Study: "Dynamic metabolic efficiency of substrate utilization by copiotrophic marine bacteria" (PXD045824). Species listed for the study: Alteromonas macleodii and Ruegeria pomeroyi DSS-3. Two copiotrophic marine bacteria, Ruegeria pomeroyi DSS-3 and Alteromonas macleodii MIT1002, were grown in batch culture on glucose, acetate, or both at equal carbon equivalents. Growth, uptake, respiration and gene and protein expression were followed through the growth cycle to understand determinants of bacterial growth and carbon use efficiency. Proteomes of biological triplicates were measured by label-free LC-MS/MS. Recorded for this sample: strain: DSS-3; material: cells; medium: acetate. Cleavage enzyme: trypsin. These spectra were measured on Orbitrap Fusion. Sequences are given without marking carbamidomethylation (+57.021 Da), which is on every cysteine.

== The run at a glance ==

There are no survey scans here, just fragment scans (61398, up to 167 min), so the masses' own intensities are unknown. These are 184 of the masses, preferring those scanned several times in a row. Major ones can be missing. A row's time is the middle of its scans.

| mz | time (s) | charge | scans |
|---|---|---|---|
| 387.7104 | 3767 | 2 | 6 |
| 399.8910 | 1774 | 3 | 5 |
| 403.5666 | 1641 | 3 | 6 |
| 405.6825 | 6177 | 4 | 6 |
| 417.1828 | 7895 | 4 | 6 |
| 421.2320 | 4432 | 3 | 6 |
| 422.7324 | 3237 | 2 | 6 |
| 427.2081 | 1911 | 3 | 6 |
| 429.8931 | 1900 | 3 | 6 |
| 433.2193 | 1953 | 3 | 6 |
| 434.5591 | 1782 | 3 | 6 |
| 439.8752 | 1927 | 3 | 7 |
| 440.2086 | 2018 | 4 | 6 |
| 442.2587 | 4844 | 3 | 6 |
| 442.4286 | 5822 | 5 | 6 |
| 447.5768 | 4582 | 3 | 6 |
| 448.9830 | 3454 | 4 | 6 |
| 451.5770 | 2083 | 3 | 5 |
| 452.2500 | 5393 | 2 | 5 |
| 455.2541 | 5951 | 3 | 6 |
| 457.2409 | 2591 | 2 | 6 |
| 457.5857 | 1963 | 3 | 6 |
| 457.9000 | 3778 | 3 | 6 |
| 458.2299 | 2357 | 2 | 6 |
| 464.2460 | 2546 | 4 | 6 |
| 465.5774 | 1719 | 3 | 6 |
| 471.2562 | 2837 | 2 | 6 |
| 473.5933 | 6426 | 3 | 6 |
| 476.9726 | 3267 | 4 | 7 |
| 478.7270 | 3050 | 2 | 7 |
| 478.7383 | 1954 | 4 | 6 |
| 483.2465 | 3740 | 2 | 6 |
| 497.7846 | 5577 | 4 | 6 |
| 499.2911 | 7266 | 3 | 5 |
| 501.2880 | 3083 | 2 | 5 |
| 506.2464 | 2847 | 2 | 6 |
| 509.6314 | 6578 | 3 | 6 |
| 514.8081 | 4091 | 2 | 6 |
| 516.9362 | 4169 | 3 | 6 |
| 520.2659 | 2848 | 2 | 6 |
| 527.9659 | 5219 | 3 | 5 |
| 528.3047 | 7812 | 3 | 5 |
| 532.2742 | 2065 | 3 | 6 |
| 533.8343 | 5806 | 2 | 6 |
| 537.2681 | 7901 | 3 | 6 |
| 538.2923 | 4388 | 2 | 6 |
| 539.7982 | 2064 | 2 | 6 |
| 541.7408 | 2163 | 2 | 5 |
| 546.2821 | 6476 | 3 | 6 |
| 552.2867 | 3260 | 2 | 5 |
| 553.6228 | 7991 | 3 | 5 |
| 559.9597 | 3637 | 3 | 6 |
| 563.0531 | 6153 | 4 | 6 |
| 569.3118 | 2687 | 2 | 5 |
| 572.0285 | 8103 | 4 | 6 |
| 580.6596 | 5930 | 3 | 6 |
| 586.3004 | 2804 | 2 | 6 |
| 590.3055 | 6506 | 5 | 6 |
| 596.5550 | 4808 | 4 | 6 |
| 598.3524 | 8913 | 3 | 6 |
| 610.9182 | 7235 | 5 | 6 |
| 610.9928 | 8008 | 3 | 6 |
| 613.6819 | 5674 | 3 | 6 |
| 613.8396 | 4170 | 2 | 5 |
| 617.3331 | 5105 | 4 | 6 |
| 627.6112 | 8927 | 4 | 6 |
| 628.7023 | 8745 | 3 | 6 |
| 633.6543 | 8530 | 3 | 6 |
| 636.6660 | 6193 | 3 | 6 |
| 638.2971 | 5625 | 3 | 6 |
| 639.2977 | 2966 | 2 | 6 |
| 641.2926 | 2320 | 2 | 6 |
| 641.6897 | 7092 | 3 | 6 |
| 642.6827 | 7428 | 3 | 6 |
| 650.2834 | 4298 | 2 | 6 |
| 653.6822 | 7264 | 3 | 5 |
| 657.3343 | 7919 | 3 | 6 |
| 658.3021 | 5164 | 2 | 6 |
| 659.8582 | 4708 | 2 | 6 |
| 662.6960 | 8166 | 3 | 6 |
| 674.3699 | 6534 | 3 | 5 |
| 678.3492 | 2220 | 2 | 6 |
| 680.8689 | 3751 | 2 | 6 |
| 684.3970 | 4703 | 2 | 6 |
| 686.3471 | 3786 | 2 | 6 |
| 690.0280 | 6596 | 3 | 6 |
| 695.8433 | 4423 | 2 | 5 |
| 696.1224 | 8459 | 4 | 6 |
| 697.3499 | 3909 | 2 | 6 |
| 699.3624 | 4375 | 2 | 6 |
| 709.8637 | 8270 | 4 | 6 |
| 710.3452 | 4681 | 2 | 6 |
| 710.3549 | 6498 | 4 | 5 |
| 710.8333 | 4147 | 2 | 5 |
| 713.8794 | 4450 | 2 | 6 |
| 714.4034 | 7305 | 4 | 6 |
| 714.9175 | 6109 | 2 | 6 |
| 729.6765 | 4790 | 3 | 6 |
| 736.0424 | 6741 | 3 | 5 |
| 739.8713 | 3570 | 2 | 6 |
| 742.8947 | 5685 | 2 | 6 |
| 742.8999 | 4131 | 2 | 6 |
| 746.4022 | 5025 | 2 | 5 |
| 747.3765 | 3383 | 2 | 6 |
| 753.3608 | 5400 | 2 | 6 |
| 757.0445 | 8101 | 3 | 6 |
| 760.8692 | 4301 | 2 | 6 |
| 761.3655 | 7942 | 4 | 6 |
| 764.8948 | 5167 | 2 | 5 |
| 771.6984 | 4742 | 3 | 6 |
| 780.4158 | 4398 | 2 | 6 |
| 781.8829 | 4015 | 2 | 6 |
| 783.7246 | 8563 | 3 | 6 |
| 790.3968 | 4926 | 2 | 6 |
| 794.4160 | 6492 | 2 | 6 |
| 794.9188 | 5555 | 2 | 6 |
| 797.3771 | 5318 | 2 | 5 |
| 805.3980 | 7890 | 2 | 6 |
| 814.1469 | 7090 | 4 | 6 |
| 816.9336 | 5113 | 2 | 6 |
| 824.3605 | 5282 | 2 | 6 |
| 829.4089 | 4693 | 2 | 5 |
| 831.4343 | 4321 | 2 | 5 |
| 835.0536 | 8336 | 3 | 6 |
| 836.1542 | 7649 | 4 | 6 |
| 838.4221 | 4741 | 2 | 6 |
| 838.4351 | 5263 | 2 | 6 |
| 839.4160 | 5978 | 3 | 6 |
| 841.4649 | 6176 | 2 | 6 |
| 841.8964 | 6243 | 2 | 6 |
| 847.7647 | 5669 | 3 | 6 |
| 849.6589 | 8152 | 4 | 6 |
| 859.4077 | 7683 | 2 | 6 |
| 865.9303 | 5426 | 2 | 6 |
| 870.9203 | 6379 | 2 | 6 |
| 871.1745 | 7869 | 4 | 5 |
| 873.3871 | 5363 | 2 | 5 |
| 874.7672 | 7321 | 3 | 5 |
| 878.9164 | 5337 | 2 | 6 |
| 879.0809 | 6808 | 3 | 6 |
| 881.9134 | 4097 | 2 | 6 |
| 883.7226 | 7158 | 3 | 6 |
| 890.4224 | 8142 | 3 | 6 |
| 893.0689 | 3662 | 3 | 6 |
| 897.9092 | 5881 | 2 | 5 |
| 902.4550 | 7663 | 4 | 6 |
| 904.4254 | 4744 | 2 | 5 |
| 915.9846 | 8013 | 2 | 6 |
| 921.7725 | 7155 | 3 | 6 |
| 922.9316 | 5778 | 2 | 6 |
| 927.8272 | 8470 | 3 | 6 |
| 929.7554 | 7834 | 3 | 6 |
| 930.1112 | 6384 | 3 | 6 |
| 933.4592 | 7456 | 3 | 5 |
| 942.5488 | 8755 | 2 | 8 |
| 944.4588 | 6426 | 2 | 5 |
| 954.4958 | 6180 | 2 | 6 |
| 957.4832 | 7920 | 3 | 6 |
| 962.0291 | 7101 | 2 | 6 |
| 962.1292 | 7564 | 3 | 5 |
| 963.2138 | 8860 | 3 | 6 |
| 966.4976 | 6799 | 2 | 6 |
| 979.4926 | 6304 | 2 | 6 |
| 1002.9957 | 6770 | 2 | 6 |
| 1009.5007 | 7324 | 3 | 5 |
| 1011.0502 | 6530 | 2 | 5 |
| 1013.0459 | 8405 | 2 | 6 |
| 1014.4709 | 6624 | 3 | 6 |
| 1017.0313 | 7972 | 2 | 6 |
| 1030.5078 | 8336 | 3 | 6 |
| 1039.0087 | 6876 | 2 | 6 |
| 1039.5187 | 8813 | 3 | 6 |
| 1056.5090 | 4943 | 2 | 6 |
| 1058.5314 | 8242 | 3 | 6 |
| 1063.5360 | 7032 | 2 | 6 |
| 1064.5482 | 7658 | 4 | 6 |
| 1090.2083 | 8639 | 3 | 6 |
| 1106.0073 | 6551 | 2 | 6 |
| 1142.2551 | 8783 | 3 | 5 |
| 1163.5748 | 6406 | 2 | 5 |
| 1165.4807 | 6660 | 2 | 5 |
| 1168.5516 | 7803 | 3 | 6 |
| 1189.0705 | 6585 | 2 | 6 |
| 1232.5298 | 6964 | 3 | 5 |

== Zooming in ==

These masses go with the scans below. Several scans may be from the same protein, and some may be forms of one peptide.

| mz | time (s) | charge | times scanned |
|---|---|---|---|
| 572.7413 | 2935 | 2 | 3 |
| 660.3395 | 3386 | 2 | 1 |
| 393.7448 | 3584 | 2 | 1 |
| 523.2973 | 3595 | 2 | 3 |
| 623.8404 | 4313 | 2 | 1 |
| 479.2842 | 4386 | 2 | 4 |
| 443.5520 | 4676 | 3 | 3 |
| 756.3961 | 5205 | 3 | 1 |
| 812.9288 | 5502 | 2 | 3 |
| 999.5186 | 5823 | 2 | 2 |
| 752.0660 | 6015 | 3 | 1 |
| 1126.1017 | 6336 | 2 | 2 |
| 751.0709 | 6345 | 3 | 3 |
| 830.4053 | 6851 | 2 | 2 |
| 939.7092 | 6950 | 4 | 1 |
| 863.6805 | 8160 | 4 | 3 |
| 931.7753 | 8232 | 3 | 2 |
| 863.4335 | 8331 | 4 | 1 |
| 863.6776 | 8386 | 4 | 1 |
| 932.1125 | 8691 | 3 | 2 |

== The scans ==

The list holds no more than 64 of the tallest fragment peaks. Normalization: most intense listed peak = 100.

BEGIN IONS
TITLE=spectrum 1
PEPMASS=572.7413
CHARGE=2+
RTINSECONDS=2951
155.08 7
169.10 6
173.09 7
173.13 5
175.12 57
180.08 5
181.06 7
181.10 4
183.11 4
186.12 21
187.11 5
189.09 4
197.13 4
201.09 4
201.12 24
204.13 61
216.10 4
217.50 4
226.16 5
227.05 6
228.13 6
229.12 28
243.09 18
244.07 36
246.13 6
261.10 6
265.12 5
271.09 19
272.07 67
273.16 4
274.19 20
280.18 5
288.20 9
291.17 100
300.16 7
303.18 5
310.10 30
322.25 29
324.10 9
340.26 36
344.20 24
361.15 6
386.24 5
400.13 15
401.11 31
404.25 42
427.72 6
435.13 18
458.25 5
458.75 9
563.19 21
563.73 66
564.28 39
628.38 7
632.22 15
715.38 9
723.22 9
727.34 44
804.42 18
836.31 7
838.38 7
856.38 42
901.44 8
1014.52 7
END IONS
Likeliest peptide: QCEYCLSGK
Chance of being right: 0.99
Not ruled out: none
Fragment matches: internal LS-28 (173.13); internal LS-18 (183.11); y2-18 (186.12); y2-17 (187.11); internal LS (201.12); y2 (204.13); a2 (261.10); b2-18 (271.09); b2-17 (272.07); y3-18 (273.16); y3 (291.17); internal YC (324.10); internal CLS (361.15); y4-18 (386.24); b3-18 (400.13); b3-17 (401.11); y4 (404.25); b4-18 (563.19); parent-18^2 (563.73); y5 (564.28); b5-18 (723.22); y6 (727.34); b6-18 (836.31); y7-18 (838.38); y7 (856.38)

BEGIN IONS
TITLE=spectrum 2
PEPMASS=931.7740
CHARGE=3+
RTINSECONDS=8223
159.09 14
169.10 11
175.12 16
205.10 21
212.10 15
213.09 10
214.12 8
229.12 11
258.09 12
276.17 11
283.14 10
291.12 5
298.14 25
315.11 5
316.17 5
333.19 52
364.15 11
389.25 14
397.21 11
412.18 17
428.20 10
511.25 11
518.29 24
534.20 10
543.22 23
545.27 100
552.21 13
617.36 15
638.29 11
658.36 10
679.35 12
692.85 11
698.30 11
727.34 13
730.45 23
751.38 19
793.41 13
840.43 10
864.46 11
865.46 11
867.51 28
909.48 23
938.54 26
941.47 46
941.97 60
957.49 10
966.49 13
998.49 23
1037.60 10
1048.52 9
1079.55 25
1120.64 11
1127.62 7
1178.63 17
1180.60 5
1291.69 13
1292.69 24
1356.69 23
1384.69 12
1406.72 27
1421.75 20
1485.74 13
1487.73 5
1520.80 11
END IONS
Likeliest peptide: FGMTDFVNPAEVEGDM[+15.9949]VAHLVELTR
Chance of being right: 0.99
Not ruled out: none
Fragment matches: y1 (175.12); b2 (205.10); y2 (276.17); internal NPA (283.14); internal PAE (298.14); internal TDF (364.15); y3 (389.25); internal PAEV (397.21); internal NPAE (412.18); y4 (518.29); b5-18 (534.20); b5 (552.21); y5 (617.36); y6 (730.45); y7 (867.51); y17-64^2 (909.48); y8 (938.54); y17^2 (941.47); y17^2 iso1 (941.97); y18-64^2 (966.49); y18^2 (998.49); y9 (1037.60); y10-64 (1120.64); y12-64 (1292.69); y12 (1356.69); y13-64 (1421.75); y13 (1485.74); y14-64 (1520.80)
Further peaks fit a co-eluting peptide: GSEVGAHILSGAVLDPCGLDALIPDWK/3 at m/z 930.81, with y2 (333.19); y4 (545.27); b7 (638.29); y5 (658.36); b8 (751.38); b9 (864.46); b12 (1079.55); y12 (1384.69)

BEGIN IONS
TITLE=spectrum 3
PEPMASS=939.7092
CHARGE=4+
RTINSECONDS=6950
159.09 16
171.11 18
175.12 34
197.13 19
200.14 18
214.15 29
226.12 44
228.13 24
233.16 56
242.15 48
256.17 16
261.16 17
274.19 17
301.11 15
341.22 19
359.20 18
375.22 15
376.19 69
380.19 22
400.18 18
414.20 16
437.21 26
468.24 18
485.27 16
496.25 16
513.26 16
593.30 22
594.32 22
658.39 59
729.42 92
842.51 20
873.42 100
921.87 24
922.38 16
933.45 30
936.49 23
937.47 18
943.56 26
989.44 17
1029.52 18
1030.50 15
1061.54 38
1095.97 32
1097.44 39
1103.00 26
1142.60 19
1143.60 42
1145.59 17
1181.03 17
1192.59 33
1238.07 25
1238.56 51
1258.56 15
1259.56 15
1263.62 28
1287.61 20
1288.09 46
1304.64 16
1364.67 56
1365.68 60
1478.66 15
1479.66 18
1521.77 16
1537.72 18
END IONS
Likeliest peptide: EPVPPGCPWSSGENNHVQIDLSDPQATIAGAEIIR selected as M+1
Chance of being right: 0.55
Not ruled out: none
Fragment matches: imm. W (159.09); y1 (175.12); y6 (658.39); y7 (729.42); y8 (842.51); y9 (943.56); b23^2 (1258.56)

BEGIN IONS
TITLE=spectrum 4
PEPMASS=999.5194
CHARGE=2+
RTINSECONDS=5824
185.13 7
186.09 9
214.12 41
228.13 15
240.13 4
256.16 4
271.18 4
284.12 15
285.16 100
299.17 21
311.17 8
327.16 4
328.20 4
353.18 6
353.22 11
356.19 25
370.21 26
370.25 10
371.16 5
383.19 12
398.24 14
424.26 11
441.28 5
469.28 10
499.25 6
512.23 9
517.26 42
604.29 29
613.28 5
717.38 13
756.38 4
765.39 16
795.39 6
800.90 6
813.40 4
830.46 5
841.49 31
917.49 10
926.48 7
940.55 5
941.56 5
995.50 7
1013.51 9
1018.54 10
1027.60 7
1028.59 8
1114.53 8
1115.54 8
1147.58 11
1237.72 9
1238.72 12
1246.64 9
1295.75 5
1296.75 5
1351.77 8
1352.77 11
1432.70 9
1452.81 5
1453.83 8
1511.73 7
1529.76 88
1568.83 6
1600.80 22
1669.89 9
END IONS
Likeliest peptide: VNAIAPGEVETSILSPGTDK
Chance of being right: 0.99
Not ruled out: none
Fragment matches: internal AI (185.13); internal NA (186.09); b2 (214.12); internal AIA (256.16); internal PGE (284.12); b3 (285.16); internal NAI (299.17); internal AIAP (353.22); internal NAIA (370.21); a4 (370.25); internal PGTD (371.16); internal PGEV (383.19); b4 (398.24); a5 (441.28); b5 (469.28); y5-18 (499.25); internal PGEVE (512.23); y5 (517.26); y6 (604.29); internal PGEVET (613.28); y7 (717.38); y15-18^2 (756.38); y15^2 (765.39); y16^2 (800.90); y8 (830.46); y9 (917.49); y10 (1018.54); y11 (1147.58); y12 (1246.64); y14 (1432.70); y15 (1529.76); y16 (1600.80)
Further peaks fit a co-eluting peptide: GAVVTDTGGPISVPVGAATLGR/2 at m/z 998.04, with b3 (228.13); y9 (841.49); y10 (940.55); y13 (1237.72); y15 (1351.77); y16 (1452.81)

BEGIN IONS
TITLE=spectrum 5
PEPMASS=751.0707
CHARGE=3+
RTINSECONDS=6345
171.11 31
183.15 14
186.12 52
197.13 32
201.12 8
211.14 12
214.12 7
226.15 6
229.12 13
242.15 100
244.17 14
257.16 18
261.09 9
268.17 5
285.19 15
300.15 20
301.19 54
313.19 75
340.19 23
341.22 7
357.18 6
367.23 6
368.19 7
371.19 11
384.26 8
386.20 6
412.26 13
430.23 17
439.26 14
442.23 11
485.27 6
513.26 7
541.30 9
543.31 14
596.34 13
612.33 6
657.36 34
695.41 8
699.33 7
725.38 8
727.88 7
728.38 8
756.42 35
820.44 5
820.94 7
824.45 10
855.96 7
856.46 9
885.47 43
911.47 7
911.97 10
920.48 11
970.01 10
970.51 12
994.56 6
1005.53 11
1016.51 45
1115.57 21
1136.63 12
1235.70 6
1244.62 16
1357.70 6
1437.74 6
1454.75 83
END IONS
Likeliest peptide: AAVAVEAGKPLEVMEVNLEGPK
Chance of being right: 0.99
Not ruled out: none
Fragment matches: internal AV (171.11); internal PL-28 (183.15); internal GK (186.12); internal VE-28 (201.12); internal PL (211.14); internal VN (214.12); y2-18 (226.15); internal VE (229.12); b3 (242.15); y2 (244.17); internal AGK (257.16); internal ME (261.09); a4 (285.19); internal AVE (300.15); y3 (301.19); b4 (313.19); internal PLE (340.19); internal AVAV (341.22); internal NLE (357.18); internal AVEA (371.19); a5 (384.26); internal EAGK (386.20); b5 (412.26); y4 (430.23); internal PLEV (439.26); b6 (541.30); y5 (543.31); b7 (612.33); y6 (657.36); internal PLEVME (699.33); y13^2 (727.88); y13^2 iso1 (728.38); y7 (756.42); y15^2 (820.44); y15^2 iso1 (820.94); y16^2 (855.96); y16^2 iso1 (856.46); y8 (885.47); y17-18^2 (911.47); y17-18^2 iso1 (911.97); y17^2 (920.48); y18^2 (970.01); y18^2 iso1 (970.51); y19^2 (1005.53); y9 (1016.51); y10 (1115.57); b12 (1136.63); b13 (1235.70); y11 (1244.62); y12 (1357.70); y13-17 (1437.74); y13 (1454.75)

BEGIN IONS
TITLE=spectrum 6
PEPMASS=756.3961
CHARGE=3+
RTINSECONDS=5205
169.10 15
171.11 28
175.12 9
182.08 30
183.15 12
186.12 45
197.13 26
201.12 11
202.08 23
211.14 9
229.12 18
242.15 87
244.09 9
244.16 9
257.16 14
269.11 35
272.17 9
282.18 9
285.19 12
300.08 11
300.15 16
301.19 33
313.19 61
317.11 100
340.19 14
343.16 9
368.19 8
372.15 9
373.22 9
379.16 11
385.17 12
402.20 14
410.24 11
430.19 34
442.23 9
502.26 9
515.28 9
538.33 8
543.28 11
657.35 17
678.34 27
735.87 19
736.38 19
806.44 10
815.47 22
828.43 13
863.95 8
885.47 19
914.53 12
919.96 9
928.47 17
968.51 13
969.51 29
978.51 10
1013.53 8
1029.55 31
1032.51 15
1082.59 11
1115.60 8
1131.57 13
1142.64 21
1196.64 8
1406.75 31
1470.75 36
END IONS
Compared with scan 5, this peptide measures about 15.98 Da heavier. The peaks in common include scan 5's b3, b4, y2, y3, y6 and y8. Moved by the same mass, divided by the ion's charge: that scan's y10 to 1131.57, y13 to 1470.75, y13^2 to 735.87, y15^2 to 828.43, y16^2 to 863.95.
Likeliest peptide: AAVAVEAGKPLEVM[+15.9949]EVNLEGPK
Chance of being right: 0.90
Not ruled out: none
Fragment matches: b3 (242.15); y2 (244.16); internal AGK (257.16); a4 (285.19); internal AVE (300.15); y3 (301.19); b4 (313.19); internal PLE (340.19); internal EVN (343.16); y6 (657.35); y12-18^2 (678.34); y13^2 (735.87); y13^2 iso1 (736.38); y15^2 (828.43); y16^2 (863.95); y8 (885.47); y17-17^2 (919.96); y17^2 (928.47); y9-64 (968.51); y18-17^2 (969.51); y19^2 (1013.53); y9 (1032.51); y10 (1131.57); y13-64 (1406.75); y13 (1470.75)

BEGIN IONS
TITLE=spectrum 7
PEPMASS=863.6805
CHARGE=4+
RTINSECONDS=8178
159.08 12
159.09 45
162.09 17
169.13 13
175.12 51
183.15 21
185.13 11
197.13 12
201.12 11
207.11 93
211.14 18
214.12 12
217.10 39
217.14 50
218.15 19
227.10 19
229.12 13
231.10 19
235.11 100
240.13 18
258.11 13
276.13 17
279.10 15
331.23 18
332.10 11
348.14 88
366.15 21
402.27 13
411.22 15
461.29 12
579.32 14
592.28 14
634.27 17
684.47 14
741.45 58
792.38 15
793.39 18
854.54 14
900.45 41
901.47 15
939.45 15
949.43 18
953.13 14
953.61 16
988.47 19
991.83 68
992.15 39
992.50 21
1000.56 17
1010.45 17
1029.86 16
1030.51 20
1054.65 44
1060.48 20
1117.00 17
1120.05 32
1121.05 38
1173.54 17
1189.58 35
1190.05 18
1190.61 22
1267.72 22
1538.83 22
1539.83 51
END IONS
Likeliest peptide: FSMLDGTPILHYMGCSTFSNHTVLPEIALAK selected as M+1
Chance of being right: 0.90
Not ruled out: none
Fragment matches: y2-17 (201.12); a2 (207.11); b2-18 (217.10); y2 (218.15); b2 (235.11); y3 (331.23); b3-18 (348.14); b3 (366.15); y4 (402.27); internal PEIA (411.22); internal PILH (461.29); y7 (741.45); y8 (854.54); y24^3 (900.45); y9 (953.61); y10 (1054.65); y20^2 (1120.05)

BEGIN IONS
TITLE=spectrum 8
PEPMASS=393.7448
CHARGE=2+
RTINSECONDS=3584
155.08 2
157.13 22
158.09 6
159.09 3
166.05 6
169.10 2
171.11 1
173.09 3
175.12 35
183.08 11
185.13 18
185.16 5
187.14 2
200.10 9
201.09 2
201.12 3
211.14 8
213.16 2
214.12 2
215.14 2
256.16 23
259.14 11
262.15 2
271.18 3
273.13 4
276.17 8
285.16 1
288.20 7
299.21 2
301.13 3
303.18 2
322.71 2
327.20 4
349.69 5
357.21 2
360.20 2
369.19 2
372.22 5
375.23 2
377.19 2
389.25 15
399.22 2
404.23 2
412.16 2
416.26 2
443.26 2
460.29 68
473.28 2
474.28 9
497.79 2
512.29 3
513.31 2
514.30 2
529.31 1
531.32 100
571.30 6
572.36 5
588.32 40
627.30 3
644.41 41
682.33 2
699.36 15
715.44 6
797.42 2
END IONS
Likeliest peptide: AALAALTR
Chance of being right: 0.99
Not ruled out: none
Fragment matches: internal AL-28 (157.13); y1-17 (158.09); y1 (175.12); internal AL (185.13); internal LT-28 (187.14); internal LT (215.14); b3 (256.16); y2-17 (259.14); y2 (276.17); a4 (299.21); y6^2 (322.71); b4 (327.20); internal AALT (357.21); y3-17 (372.22); y3 (389.25); y4-17 (443.26); y4 (460.29); y5-18 (513.31); y5-17 (514.30); y5 (531.32); y6 (644.41); y7 (715.44)

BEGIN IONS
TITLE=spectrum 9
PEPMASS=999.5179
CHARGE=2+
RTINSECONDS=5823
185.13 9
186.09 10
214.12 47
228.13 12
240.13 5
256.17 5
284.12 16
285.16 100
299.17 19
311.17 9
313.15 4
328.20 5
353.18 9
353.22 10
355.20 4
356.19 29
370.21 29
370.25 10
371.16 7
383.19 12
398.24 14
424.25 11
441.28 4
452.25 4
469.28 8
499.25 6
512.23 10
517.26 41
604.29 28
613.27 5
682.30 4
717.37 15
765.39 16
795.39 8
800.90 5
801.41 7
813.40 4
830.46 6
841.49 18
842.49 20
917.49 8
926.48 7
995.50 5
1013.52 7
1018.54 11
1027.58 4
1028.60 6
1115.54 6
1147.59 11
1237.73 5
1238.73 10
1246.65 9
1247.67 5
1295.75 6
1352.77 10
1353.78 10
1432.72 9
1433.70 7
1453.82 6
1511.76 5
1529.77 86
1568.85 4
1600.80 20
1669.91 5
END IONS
The same precursor as scan 4 and at about the same time. The peaks in common include scan 4's y10, y11, y12, y14, y15, y15^2, y16 and y16^2.
Likeliest peptide: VNAIAPGEVETSILSPGTDK
Chance of being right: 0.99
Not ruled out: none
Fragment matches: internal AI (185.13); internal NA (186.09); b2 (214.12); internal AIA (256.17); internal PGE (284.12); b3 (285.16); internal NAI (299.17); internal AIAP (353.22); internal LSPG (355.20); internal NAIA (370.21); a4 (370.25); internal PGEV (383.19); b4 (398.24); a5 (441.28); b5-17 (452.25); b5 (469.28); y5-18 (499.25); internal PGEVE (512.23); y5 (517.26); y6 (604.29); y7 (717.37); y15^2 (765.39); y16^2 (800.90); y16^2 iso1 (801.41); y8 (830.46); y9 (917.49); y10 (1018.54); y11 (1147.59); y12 (1246.65); y14 (1432.72); y15-18 (1511.76); y15 (1529.77); y16 (1600.80)
Further peaks fit a co-eluting peptide: GAVVTDTGGPISVPVGAATLGR/2 at m/z 998.04, with b3 (228.13); y9 (841.49); y11 (1027.58); y13 (1237.73)

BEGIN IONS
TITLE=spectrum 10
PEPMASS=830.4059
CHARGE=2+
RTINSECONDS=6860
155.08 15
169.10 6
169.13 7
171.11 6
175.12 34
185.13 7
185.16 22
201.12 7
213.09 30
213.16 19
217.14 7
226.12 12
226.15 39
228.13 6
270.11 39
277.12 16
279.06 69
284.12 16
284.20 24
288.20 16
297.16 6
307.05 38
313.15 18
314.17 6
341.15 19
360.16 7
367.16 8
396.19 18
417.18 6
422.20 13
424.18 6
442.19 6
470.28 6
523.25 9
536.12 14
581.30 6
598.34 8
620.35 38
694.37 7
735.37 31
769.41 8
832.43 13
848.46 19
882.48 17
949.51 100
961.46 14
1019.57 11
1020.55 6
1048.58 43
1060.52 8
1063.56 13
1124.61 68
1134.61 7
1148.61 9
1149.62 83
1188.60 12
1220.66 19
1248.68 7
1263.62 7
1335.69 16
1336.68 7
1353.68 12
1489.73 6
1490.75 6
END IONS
Likeliest peptide: no reliable match
Several fragments fit a peptide of similar m/z: GIGPDATVTLDFALNR/2 at m/z 830.44, with b2 (171.11); y1 (175.12); b3 (228.13); y5 (620.35); y7 (848.46); y8 (949.51); y9 (1048.58); y10 (1149.62); y11 (1220.66); y12 (1335.69)

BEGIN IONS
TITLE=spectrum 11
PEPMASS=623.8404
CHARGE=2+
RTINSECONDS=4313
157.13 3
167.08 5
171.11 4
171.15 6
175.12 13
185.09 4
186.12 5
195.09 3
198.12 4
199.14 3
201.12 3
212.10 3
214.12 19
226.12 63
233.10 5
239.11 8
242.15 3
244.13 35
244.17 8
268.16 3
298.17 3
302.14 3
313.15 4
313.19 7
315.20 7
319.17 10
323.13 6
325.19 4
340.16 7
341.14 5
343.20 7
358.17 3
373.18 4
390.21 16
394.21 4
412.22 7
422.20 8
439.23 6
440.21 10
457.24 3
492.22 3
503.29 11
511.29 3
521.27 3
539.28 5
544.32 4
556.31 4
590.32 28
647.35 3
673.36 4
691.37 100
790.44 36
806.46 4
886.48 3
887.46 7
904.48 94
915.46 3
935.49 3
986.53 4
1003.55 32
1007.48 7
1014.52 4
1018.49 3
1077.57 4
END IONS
Likeliest peptide: GSVVNVTSIAGSR
Chance of being right: 0.99
Not ruled out: none
Fragment matches: internal VV-28 (171.15); y1 (175.12); internal VN-28 (186.12); internal VV (199.14); internal VT (201.12); internal VN (214.12); b3-18 (226.12); internal IAG (242.15); b3 (244.13); y3-17 (302.14); internal VVN (313.19); a4 (315.20); y3 (319.17); b4-18 (325.19); b4 (343.20); y4-17 (373.18); y4 (390.21); b5-18 (439.23); b5-17 (440.21); b5 (457.24); y5 (503.29); b6-17 (539.28); b6 (556.31); y6 (590.32); y7-18 (673.36); y7 (691.37); y8 (790.44); y9-18 (886.48); y9-17 (887.46); y9 (904.48); y10-17 (986.53); y10 (1003.55)

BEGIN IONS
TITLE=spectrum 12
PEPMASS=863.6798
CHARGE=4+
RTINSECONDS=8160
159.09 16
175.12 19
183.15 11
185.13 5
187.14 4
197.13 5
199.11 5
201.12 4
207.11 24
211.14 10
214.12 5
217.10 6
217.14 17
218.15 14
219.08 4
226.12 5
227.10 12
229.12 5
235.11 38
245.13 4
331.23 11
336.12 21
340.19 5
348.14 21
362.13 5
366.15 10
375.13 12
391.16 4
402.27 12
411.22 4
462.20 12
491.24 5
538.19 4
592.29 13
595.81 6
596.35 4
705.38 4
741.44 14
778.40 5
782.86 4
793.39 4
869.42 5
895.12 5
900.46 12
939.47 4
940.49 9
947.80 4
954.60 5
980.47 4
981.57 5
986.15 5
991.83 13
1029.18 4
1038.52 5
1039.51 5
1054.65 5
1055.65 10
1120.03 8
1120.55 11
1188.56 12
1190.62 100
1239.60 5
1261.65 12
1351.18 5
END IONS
Likeliest peptide: FSMLDGTPILHYMGCSTFSNHTVLPEIALAK selected as M+1
Chance of being right: 0.90
Not ruled out: none
Fragment matches: y2-17 (201.12); a2 (207.11); b2-18 (217.10); y2 (218.15); b2 (235.11); y3 (331.23); internal LPE (340.19); b3-18 (348.14); b3 (366.15); y4 (402.27); internal PEIA (411.22); y11^2 (596.35); y7 (741.44); y24^3 (900.46); y28^3 (1029.18); y19^2 (1038.52); y10 (1054.65); y10 iso1 (1055.65); y20^2 (1120.03); y21^2 (1188.56)

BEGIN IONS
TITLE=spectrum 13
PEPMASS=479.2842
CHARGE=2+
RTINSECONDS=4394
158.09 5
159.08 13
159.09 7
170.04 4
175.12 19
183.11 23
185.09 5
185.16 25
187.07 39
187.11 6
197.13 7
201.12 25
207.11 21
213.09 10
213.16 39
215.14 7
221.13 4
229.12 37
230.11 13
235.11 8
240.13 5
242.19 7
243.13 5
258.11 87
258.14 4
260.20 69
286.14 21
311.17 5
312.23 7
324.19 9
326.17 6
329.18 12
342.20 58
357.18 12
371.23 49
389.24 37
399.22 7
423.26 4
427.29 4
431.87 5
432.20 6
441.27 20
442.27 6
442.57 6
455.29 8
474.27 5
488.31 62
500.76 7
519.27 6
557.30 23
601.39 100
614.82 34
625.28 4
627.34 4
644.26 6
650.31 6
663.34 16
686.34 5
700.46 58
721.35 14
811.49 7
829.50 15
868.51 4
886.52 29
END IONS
Likeliest peptide: AGEVLVEIK
Chance of being right: 0.99
Not ruled out: none
Fragment matches: internal GE-28 (159.08); internal VL-28 (185.16); internal GE (187.07); internal EV-28 (201.12); internal VL (213.16); internal EI-28 (215.14); internal EV (229.12); a3 (230.11); y2-18 (242.19); internal EI (243.13); b3 (258.11); y2 (260.20); internal GEV (286.14); internal VLV (312.23); internal EVL-18 (324.19); a4 (329.18); internal EVL (342.20); b4 (357.18); y3-18 (371.23); y3 (389.24); internal GEVL (399.22); internal EVLV (441.27); internal LVEI (455.29); y4 (488.31); y5 (601.39); y6 (700.46); y7-18 (811.49); y7 (829.50); y8-18 (868.51); y8 (886.52)

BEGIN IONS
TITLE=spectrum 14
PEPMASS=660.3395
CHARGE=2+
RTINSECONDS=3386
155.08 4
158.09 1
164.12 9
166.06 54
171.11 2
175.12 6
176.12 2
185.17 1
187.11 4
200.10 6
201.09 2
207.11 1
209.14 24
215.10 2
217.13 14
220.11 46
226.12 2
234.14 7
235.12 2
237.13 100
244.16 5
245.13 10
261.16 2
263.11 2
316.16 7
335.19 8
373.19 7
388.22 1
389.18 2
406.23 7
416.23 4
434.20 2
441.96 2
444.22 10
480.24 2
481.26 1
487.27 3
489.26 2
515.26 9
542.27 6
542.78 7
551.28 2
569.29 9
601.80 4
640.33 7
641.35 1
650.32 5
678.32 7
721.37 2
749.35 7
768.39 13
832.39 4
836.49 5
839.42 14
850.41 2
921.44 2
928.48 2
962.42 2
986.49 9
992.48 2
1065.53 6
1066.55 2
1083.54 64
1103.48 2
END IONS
Likeliest peptide: VHPFAGAAYATSK
Chance of being right: 0.99
Not ruled out: none
Fragment matches: internal AGA (200.10); a2 (209.14); internal PF-28 (217.13); y2 (234.14); internal HP (235.12); b2 (237.13); internal PF (245.13); internal PFA (316.16); y3 (335.19); internal PFAG (373.19); y4-18 (388.22); y4 (406.23); internal PFAGA (444.22); b4 (481.26); internal PFAGAA (515.26); y11^2 (542.27); y11^2 iso1 (542.78); y5-18 (551.28); y5 (569.29); y12-18^2 (601.80); y6 (640.33); y8 (768.39); y9 (839.42); y10 (986.49); y11-18 (1065.53); y11 (1083.54)

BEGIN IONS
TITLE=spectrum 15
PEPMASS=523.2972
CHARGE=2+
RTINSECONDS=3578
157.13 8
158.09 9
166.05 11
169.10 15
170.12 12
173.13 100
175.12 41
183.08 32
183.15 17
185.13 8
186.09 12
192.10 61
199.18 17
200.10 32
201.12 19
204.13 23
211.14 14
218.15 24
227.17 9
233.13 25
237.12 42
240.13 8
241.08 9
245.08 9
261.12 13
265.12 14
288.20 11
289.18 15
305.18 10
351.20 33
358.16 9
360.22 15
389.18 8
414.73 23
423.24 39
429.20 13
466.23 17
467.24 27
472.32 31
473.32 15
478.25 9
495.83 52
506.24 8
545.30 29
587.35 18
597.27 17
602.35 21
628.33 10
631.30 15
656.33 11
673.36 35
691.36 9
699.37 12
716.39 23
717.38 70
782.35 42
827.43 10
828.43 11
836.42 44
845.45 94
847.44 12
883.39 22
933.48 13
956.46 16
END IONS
Likeliest peptide: SLKDELAAAK
Chance of being right: 0.99
Not ruled out: none
Fragment matches: a2 (173.13); b2 (201.12); y2 (218.15); y3 (289.18); internal DEL (358.16); y4 (360.22); b8^2 (414.73); y8^2 (423.24); internal DELA (429.20); y6 (602.35); y7-18 (699.37); y7 (717.38)
Further peaks fit a co-eluting peptide: YTGQMDFGK/2 at m/z 523.73, with y2 (204.13); b2 (265.12); y3 (351.20); y4 (466.23); y5 (597.27); y7 (782.35); y8 (883.39)

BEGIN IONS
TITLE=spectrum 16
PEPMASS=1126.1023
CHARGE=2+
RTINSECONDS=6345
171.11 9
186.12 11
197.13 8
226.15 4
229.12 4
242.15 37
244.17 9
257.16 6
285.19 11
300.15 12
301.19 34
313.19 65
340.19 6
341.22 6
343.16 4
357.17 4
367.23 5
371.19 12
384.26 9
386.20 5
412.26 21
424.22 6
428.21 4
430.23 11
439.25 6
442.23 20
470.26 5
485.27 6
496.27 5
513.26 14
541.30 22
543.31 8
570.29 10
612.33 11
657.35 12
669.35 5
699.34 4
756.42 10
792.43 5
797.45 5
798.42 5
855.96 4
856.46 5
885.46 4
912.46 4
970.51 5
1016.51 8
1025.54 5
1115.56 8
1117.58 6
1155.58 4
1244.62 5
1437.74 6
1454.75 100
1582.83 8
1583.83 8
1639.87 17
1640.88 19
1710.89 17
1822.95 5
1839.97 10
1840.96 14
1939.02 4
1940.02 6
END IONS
The same neutral mass as scan 5, at another charge and at about the same time. Recurring here: that scan's y5, y6, y7, y8, y9, y11, y13 and y16^2.
Likeliest peptide: AAVAVEAGKPLEVMEVNLEGPK
Chance of being right: 0.99
Not ruled out: none
Fragment matches: internal AV (171.11); internal GK (186.12); y2-18 (226.15); internal VE (229.12); b3 (242.15); y2 (244.17); internal AGK (257.16); a4 (285.19); internal AVE (300.15); y3 (301.19); b4 (313.19); internal PLE (340.19); internal AVAV (341.22); internal EVN (343.16); internal NLE (357.17); internal AVEA (371.19); a5 (384.26); internal EAGK (386.20); b5 (412.26); y4 (430.23); internal PLEV (439.25); b6 (541.30); y5 (543.31); b7 (612.33); y6 (657.35); b8 (669.35); internal PLEVME (699.34); y7 (756.42); b9 (797.45); y16^2 (855.96); y16^2 iso1 (856.46); y8 (885.46); y9 (1016.51); parent-17^2 (1117.58); y11 (1244.62); y13-17 (1437.74); y13 (1454.75); y15 (1639.87); y15 iso1 (1640.88); y18 (1939.02); y18 iso1 (1940.02)

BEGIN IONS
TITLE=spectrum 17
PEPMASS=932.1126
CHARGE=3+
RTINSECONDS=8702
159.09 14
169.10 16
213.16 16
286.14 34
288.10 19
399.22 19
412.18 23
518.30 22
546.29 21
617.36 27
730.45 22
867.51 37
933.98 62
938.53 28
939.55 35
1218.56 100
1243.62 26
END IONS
Likeliest peptide: FGM[+15.9949]TDFVNPAEVEGDMVAHLVELTR selected as M+1
Chance of being right: 0.30
Not ruled out: FGMTDFVNPAEVEGDM[+15.9949]VAHLVELTR selected as M+1 (confidence 0.30)
Fragment matches (top candidate): internal VEG (286.14); internal NPAE (412.18); y4 (518.30); y5 (617.36); y6 (730.45); y7 (867.51); y8 (938.53)

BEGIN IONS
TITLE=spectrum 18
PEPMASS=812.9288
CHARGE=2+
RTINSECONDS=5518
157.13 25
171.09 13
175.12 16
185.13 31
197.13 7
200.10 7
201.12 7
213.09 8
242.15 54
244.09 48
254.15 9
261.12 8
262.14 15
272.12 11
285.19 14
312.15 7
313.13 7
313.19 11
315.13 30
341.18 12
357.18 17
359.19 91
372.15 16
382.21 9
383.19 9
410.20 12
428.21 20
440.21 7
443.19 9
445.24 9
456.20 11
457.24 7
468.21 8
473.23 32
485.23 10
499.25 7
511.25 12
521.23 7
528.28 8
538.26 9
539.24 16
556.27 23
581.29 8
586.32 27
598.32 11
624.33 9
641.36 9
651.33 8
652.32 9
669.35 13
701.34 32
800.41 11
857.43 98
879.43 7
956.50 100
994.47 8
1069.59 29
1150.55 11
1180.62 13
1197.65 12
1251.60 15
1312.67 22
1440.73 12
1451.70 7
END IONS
Likeliest peptide: LAGADQIVGVDLNPDK
Chance of being right: 0.99
Not ruled out: none
Fragment matches: a2 (157.13); b2 (185.13); internal AGA (200.10); internal PD (213.09); b3 (242.15); internal DQ (244.09); y2 (262.14); internal GVD (272.12); a4 (285.19); b4 (313.19); internal ADQ (315.13); y3-18 (341.18); internal DQI (357.18); y3 (359.19); internal GADQ (372.15); b5-18 (410.20); b5 (428.21); internal DLNP (440.21); y4 (473.23); a6 (528.28); b6-18 (538.26); b6-17 (539.24); b6 (556.27); y5 (586.32); a7 (641.36); b7 (669.35); y6 (701.34); y7 (800.41); y8 (857.43); y9 (956.50); y10 (1069.59); y11-17 (1180.62); y11 (1197.65); y12 (1312.67); y14 (1440.73)

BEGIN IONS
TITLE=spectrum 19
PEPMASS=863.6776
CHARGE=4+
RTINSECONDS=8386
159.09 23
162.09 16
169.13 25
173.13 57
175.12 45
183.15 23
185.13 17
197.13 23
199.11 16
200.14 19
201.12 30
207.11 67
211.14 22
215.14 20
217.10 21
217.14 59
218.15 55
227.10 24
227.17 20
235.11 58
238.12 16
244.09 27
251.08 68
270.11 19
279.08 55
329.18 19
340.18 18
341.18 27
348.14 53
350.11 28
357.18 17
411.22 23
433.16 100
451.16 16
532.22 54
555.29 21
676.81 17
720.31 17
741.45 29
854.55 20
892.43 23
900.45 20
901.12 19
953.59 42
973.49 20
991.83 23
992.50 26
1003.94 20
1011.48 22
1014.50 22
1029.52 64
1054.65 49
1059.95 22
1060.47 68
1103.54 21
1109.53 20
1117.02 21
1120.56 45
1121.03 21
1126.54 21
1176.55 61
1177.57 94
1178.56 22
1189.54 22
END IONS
Likeliest peptide: FSMLDGTPILHYMGCSTFSNHTVLPEIALAK selected as M+1
Chance of being right: 0.30
Not ruled out: FSMLDGTPILHYMGCSTFSN[+0.9840]HTVLPEIALAK (confidence 0.25)
Fragment matches (top candidate): y2-18 (200.14); y2-17 (201.12); a2 (207.11); b2-18 (217.10); y2 (218.15); b2 (235.11); internal LPE (340.18); b3-18 (348.14); internal PEIA (411.22); y7 (741.45); y8 (854.55); y24^3 (900.45); y9 (953.59); y19-18^2 (1029.52); y10 (1054.65)

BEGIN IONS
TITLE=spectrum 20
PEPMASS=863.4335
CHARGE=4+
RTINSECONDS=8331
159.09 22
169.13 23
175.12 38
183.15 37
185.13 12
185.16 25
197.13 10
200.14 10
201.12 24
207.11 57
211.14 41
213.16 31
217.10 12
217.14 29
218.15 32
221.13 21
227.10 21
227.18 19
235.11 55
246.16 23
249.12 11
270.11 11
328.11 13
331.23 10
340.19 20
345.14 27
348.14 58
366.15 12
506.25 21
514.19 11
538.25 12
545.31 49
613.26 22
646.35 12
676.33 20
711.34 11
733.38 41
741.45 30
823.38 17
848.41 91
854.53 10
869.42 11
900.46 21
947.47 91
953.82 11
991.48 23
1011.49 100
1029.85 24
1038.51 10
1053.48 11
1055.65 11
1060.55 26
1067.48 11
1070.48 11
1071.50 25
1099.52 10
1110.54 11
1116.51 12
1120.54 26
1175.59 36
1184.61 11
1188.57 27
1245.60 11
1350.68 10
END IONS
Likeliest peptide: FSMLDGTPILHYMGCSTFSNHTVLPEIALAK
Chance of being right: 0.90
Not ruled out: none
Fragment matches: y2-18 (200.14); y2-17 (201.12); a2 (207.11); b2-18 (217.10); y2 (218.15); b2 (235.11); y3 (331.23); internal LPE (340.19); b3-18 (348.14); b3 (366.15); y7 (741.45); y8 (854.53); y24^3 (900.46); y27^3 (991.48); y19^2 (1038.51); y21^2 (1188.57)

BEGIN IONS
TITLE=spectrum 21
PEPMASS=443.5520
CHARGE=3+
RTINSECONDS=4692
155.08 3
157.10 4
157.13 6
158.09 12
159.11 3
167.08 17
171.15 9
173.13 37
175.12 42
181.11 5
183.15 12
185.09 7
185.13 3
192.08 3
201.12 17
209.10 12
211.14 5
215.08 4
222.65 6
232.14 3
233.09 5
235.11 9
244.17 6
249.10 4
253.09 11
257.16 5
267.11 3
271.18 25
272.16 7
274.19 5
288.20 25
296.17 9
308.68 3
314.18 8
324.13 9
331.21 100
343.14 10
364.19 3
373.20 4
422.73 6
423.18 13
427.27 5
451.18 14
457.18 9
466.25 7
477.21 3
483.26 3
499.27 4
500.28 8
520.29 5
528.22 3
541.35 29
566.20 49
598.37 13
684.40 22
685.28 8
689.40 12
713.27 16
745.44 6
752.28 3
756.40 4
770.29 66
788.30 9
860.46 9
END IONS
Likeliest peptide: EMAHDFGPLGVR
Chance of being right: 0.99
Not ruled out: none
Fragment matches: internal GP (155.08); internal GV (157.10); y1-17 (158.09); y1 (175.12); internal AH-28 (181.11); internal PL-28 (183.15); internal AH (209.10); internal PL (211.14); a2 (233.09); internal HD (253.09); y2-17 (257.16); y5^2 (271.18); y2 (274.19); y3-17 (314.18); internal AHD (324.13); y3 (331.21); y4-17 (427.27); b4-18 (451.18); internal HDFG (457.18); y9^2 (499.27); y5 (541.35); b5-18 (566.20); y6 (598.37); b6-18 (713.27); y7 (745.44); b7-18 (770.29); b7 (788.30); y8 (860.46)

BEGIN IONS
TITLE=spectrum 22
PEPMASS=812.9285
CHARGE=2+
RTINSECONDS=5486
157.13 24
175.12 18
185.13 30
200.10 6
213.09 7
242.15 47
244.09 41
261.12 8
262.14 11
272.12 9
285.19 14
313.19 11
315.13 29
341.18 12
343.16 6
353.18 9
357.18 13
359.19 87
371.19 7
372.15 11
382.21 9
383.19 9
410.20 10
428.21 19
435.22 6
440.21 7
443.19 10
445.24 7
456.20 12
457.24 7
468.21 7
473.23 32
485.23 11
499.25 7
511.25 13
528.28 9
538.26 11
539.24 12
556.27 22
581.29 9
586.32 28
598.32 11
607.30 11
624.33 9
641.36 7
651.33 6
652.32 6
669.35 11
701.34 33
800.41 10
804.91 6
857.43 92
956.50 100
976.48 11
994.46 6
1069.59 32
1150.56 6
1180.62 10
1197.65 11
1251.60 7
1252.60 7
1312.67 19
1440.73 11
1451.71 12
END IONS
The same precursor as scan 18. Shared peaks include scan 18's y6, y7, y8, y9, y10, y11, y12 and y14.
Likeliest peptide: LAGADQIVGVDLNPDK
Chance of being right: 0.99
Not ruled out: none
Fragment matches: a2 (157.13); b2 (185.13); internal AGA (200.10); internal PD (213.09); b3 (242.15); internal DQ (244.09); y2 (262.14); internal GVD (272.12); a4 (285.19); b4 (313.19); internal ADQ (315.13); y3-18 (341.18); internal DLN (343.16); internal DQI (357.18); y3 (359.19); internal VGVD (371.19); internal GADQ (372.15); b5-18 (410.20); b5 (428.21); internal DLNP (440.21); y4-17 (456.20); y4 (473.23); a6 (528.28); b6-18 (538.26); b6-17 (539.24); b6 (556.27); y5 (586.32); a7 (641.36); b7-17 (652.32); b7 (669.35); y6 (701.34); y7 (800.41); y8 (857.43); y9 (956.50); y10 (1069.59); y11-17 (1180.62); y11 (1197.65); y12 (1312.67); y14 (1440.73)

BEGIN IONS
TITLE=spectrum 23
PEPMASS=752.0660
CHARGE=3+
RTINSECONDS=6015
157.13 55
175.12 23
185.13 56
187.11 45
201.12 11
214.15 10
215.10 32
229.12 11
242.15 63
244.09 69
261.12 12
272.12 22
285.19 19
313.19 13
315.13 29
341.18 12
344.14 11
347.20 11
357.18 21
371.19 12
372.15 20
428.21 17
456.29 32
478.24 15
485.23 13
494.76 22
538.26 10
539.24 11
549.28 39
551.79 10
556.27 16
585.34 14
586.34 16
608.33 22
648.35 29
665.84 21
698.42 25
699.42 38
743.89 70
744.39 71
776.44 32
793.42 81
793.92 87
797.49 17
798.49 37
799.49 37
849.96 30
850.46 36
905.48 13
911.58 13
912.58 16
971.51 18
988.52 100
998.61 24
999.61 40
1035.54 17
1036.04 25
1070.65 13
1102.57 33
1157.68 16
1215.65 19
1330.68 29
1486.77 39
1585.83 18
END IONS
Compared with scan 18, this peptide measures about 629.33 Da heavier. Recurring here: that scan's b2, b3, b4, b5 and b6. Shifted by that mass: that scan's y3 to 988.52 (y9 here), y4 to 1102.57 (y10 here), y5 to 1215.65 (y11 here), y6 to 1330.68 (y12 here), y8 to 1486.77 (y14 here).
Likeliest peptide: LAGADQIVGVDLNPDKVAMATR
Chance of being right: 0.99
Not ruled out: none
Fragment matches: a2 (157.13); y1 (175.12); b2 (185.13); internal VD-28 (187.11); internal DL-28 (201.12); a3 (214.15); internal VD (215.10); internal DL (229.12); b3 (242.15); internal DQ (244.09); internal GVD (272.12); a4 (285.19); b4 (313.19); internal ADQ (315.13); internal PDK (341.18); y3 (347.20); internal DQI (357.18); internal VGVD (371.19); internal GADQ (372.15); b5 (428.21); y4 (478.24); y9^2 (494.76); b6-18 (538.26); b6-17 (539.24); y5 (549.28); y10^2 (551.79); b6 (556.27); y11^2 (608.33); y6 (648.35); y12^2 (665.84); y14^2 (743.89); y14^2 iso1 (744.39); y7 (776.44); y15^2 (793.42); y15^2 iso1 (793.92); y16^2 (849.96); y16^2 iso1 (850.46); y17-17^2 (905.48); y18^2 (971.51); y9 (988.52); y20^2 (1035.54); y20^2 iso1 (1036.04); y10 (1102.57); y11 (1215.65); y12 (1330.68); y14 (1486.77); y15 (1585.83)

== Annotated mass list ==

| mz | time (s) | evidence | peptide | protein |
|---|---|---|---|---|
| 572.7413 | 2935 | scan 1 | QCEYCLSGK | S-(hydroxymethyl)glutathione dehydrogenase (Q5LLS1) |
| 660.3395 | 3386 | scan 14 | VHPFAGAAYATSK | Oxidoreductase, short chain dehydrogenase/reductase family (Q5LW16) |
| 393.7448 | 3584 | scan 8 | AALAALTR | Oxidoreductase, short chain dehydrogenase/reductase family (Q5LW16) |
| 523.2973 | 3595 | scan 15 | SLKDELAAAK | Oxidoreductase, short chain dehydrogenase/reductase family (Q5LW16) |
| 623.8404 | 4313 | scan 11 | GSVVNVTSIAGSR | Oxidoreductase, short chain dehydrogenase/reductase family (Q5LW16) |
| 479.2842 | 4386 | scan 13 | AGEVLVEIK | S-(hydroxymethyl)glutathione dehydrogenase (Q5LLS1) |
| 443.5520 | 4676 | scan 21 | EMAHDFGPLGVR | Oxidoreductase, short chain dehydrogenase/reductase family (Q5LW16) |
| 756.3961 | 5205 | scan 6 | AAVAVEAGKPLEVM[+15.9949]EVNLEGPK | S-(hydroxymethyl)glutathione dehydrogenase (Q5LLS1) |
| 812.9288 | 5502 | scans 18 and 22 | LAGADQIVGVDLNPDK | S-(hydroxymethyl)glutathione dehydrogenase (Q5LLS1) |
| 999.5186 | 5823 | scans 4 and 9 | VNAIAPGEVETSILSPGTDK | Oxidoreductase, short chain dehydrogenase/reductase family (Q5LW16) |
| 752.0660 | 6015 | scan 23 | LAGADQIVGVDLNPDKVAMATR | S-(hydroxymethyl)glutathione dehydrogenase (Q5LLS1) |
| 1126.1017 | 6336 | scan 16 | AAVAVEAGKPLEVMEVNLEGPK | S-(hydroxymethyl)glutathione dehydrogenase (Q5LLS1) |
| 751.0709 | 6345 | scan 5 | AAVAVEAGKPLEVMEVNLEGPK | S-(hydroxymethyl)glutathione dehydrogenase (Q5LLS1) |
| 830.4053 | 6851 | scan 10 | unassigned | - |
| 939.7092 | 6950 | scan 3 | EPVPPGCPWSSGENNHVQIDLSDPQATIAGAEIIR selected as M+1 (uncertain) | Oxidoreductase, short chain dehydrogenase/reductase family (Q5LW16), if the peptide is right |
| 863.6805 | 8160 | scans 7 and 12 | FSMLDGTPILHYMGCSTFSNHTVLPEIALAK selected as M+1 | S-(hydroxymethyl)glutathione dehydrogenase (Q5LLS1) |
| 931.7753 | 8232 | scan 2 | FGMTDFVNPAEVEGDM[+15.9949]VAHLVELTR | S-(hydroxymethyl)glutathione dehydrogenase (Q5LLS1) |
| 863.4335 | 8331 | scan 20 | FSMLDGTPILHYMGCSTFSNHTVLPEIALAK | S-(hydroxymethyl)glutathione dehydrogenase (Q5LLS1) |
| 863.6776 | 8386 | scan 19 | FSMLDGTPILHYMGCSTFSNHTVLPEIALAK selected as M+1 (only a guess) | S-(hydroxymethyl)glutathione dehydrogenase (Q5LLS1), if the peptide is right |
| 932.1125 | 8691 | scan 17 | FGM[+15.9949]TDFVNPAEVEGDMVAHLVELTR selected as M+1 (only a guess) | S-(hydroxymethyl)glutathione dehydrogenase (Q5LLS1), if the peptide is right |

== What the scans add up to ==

- Scans 1, 2, 5, 6, 7, 12, 13, 16, 18, 20, 22 and 23: 7 peptides of S-(hydroxymethyl)glutathione dehydrogenase (SPO3850, Q5LLS1). These scans cover residues 5-35, 94-102, 125-155 and 209-255 of its 370 residues. Scans 17 and 19 may belong here too.
- Scans 4, 8, 9, 11, 14, 15 and 21: 6 peptides of Oxidoreductase, short chain dehydrogenase/reductase family (SPO0527, Q5LW16). These scans cover residues 136-211 of its 255 residues. Scan 3 may belong here too.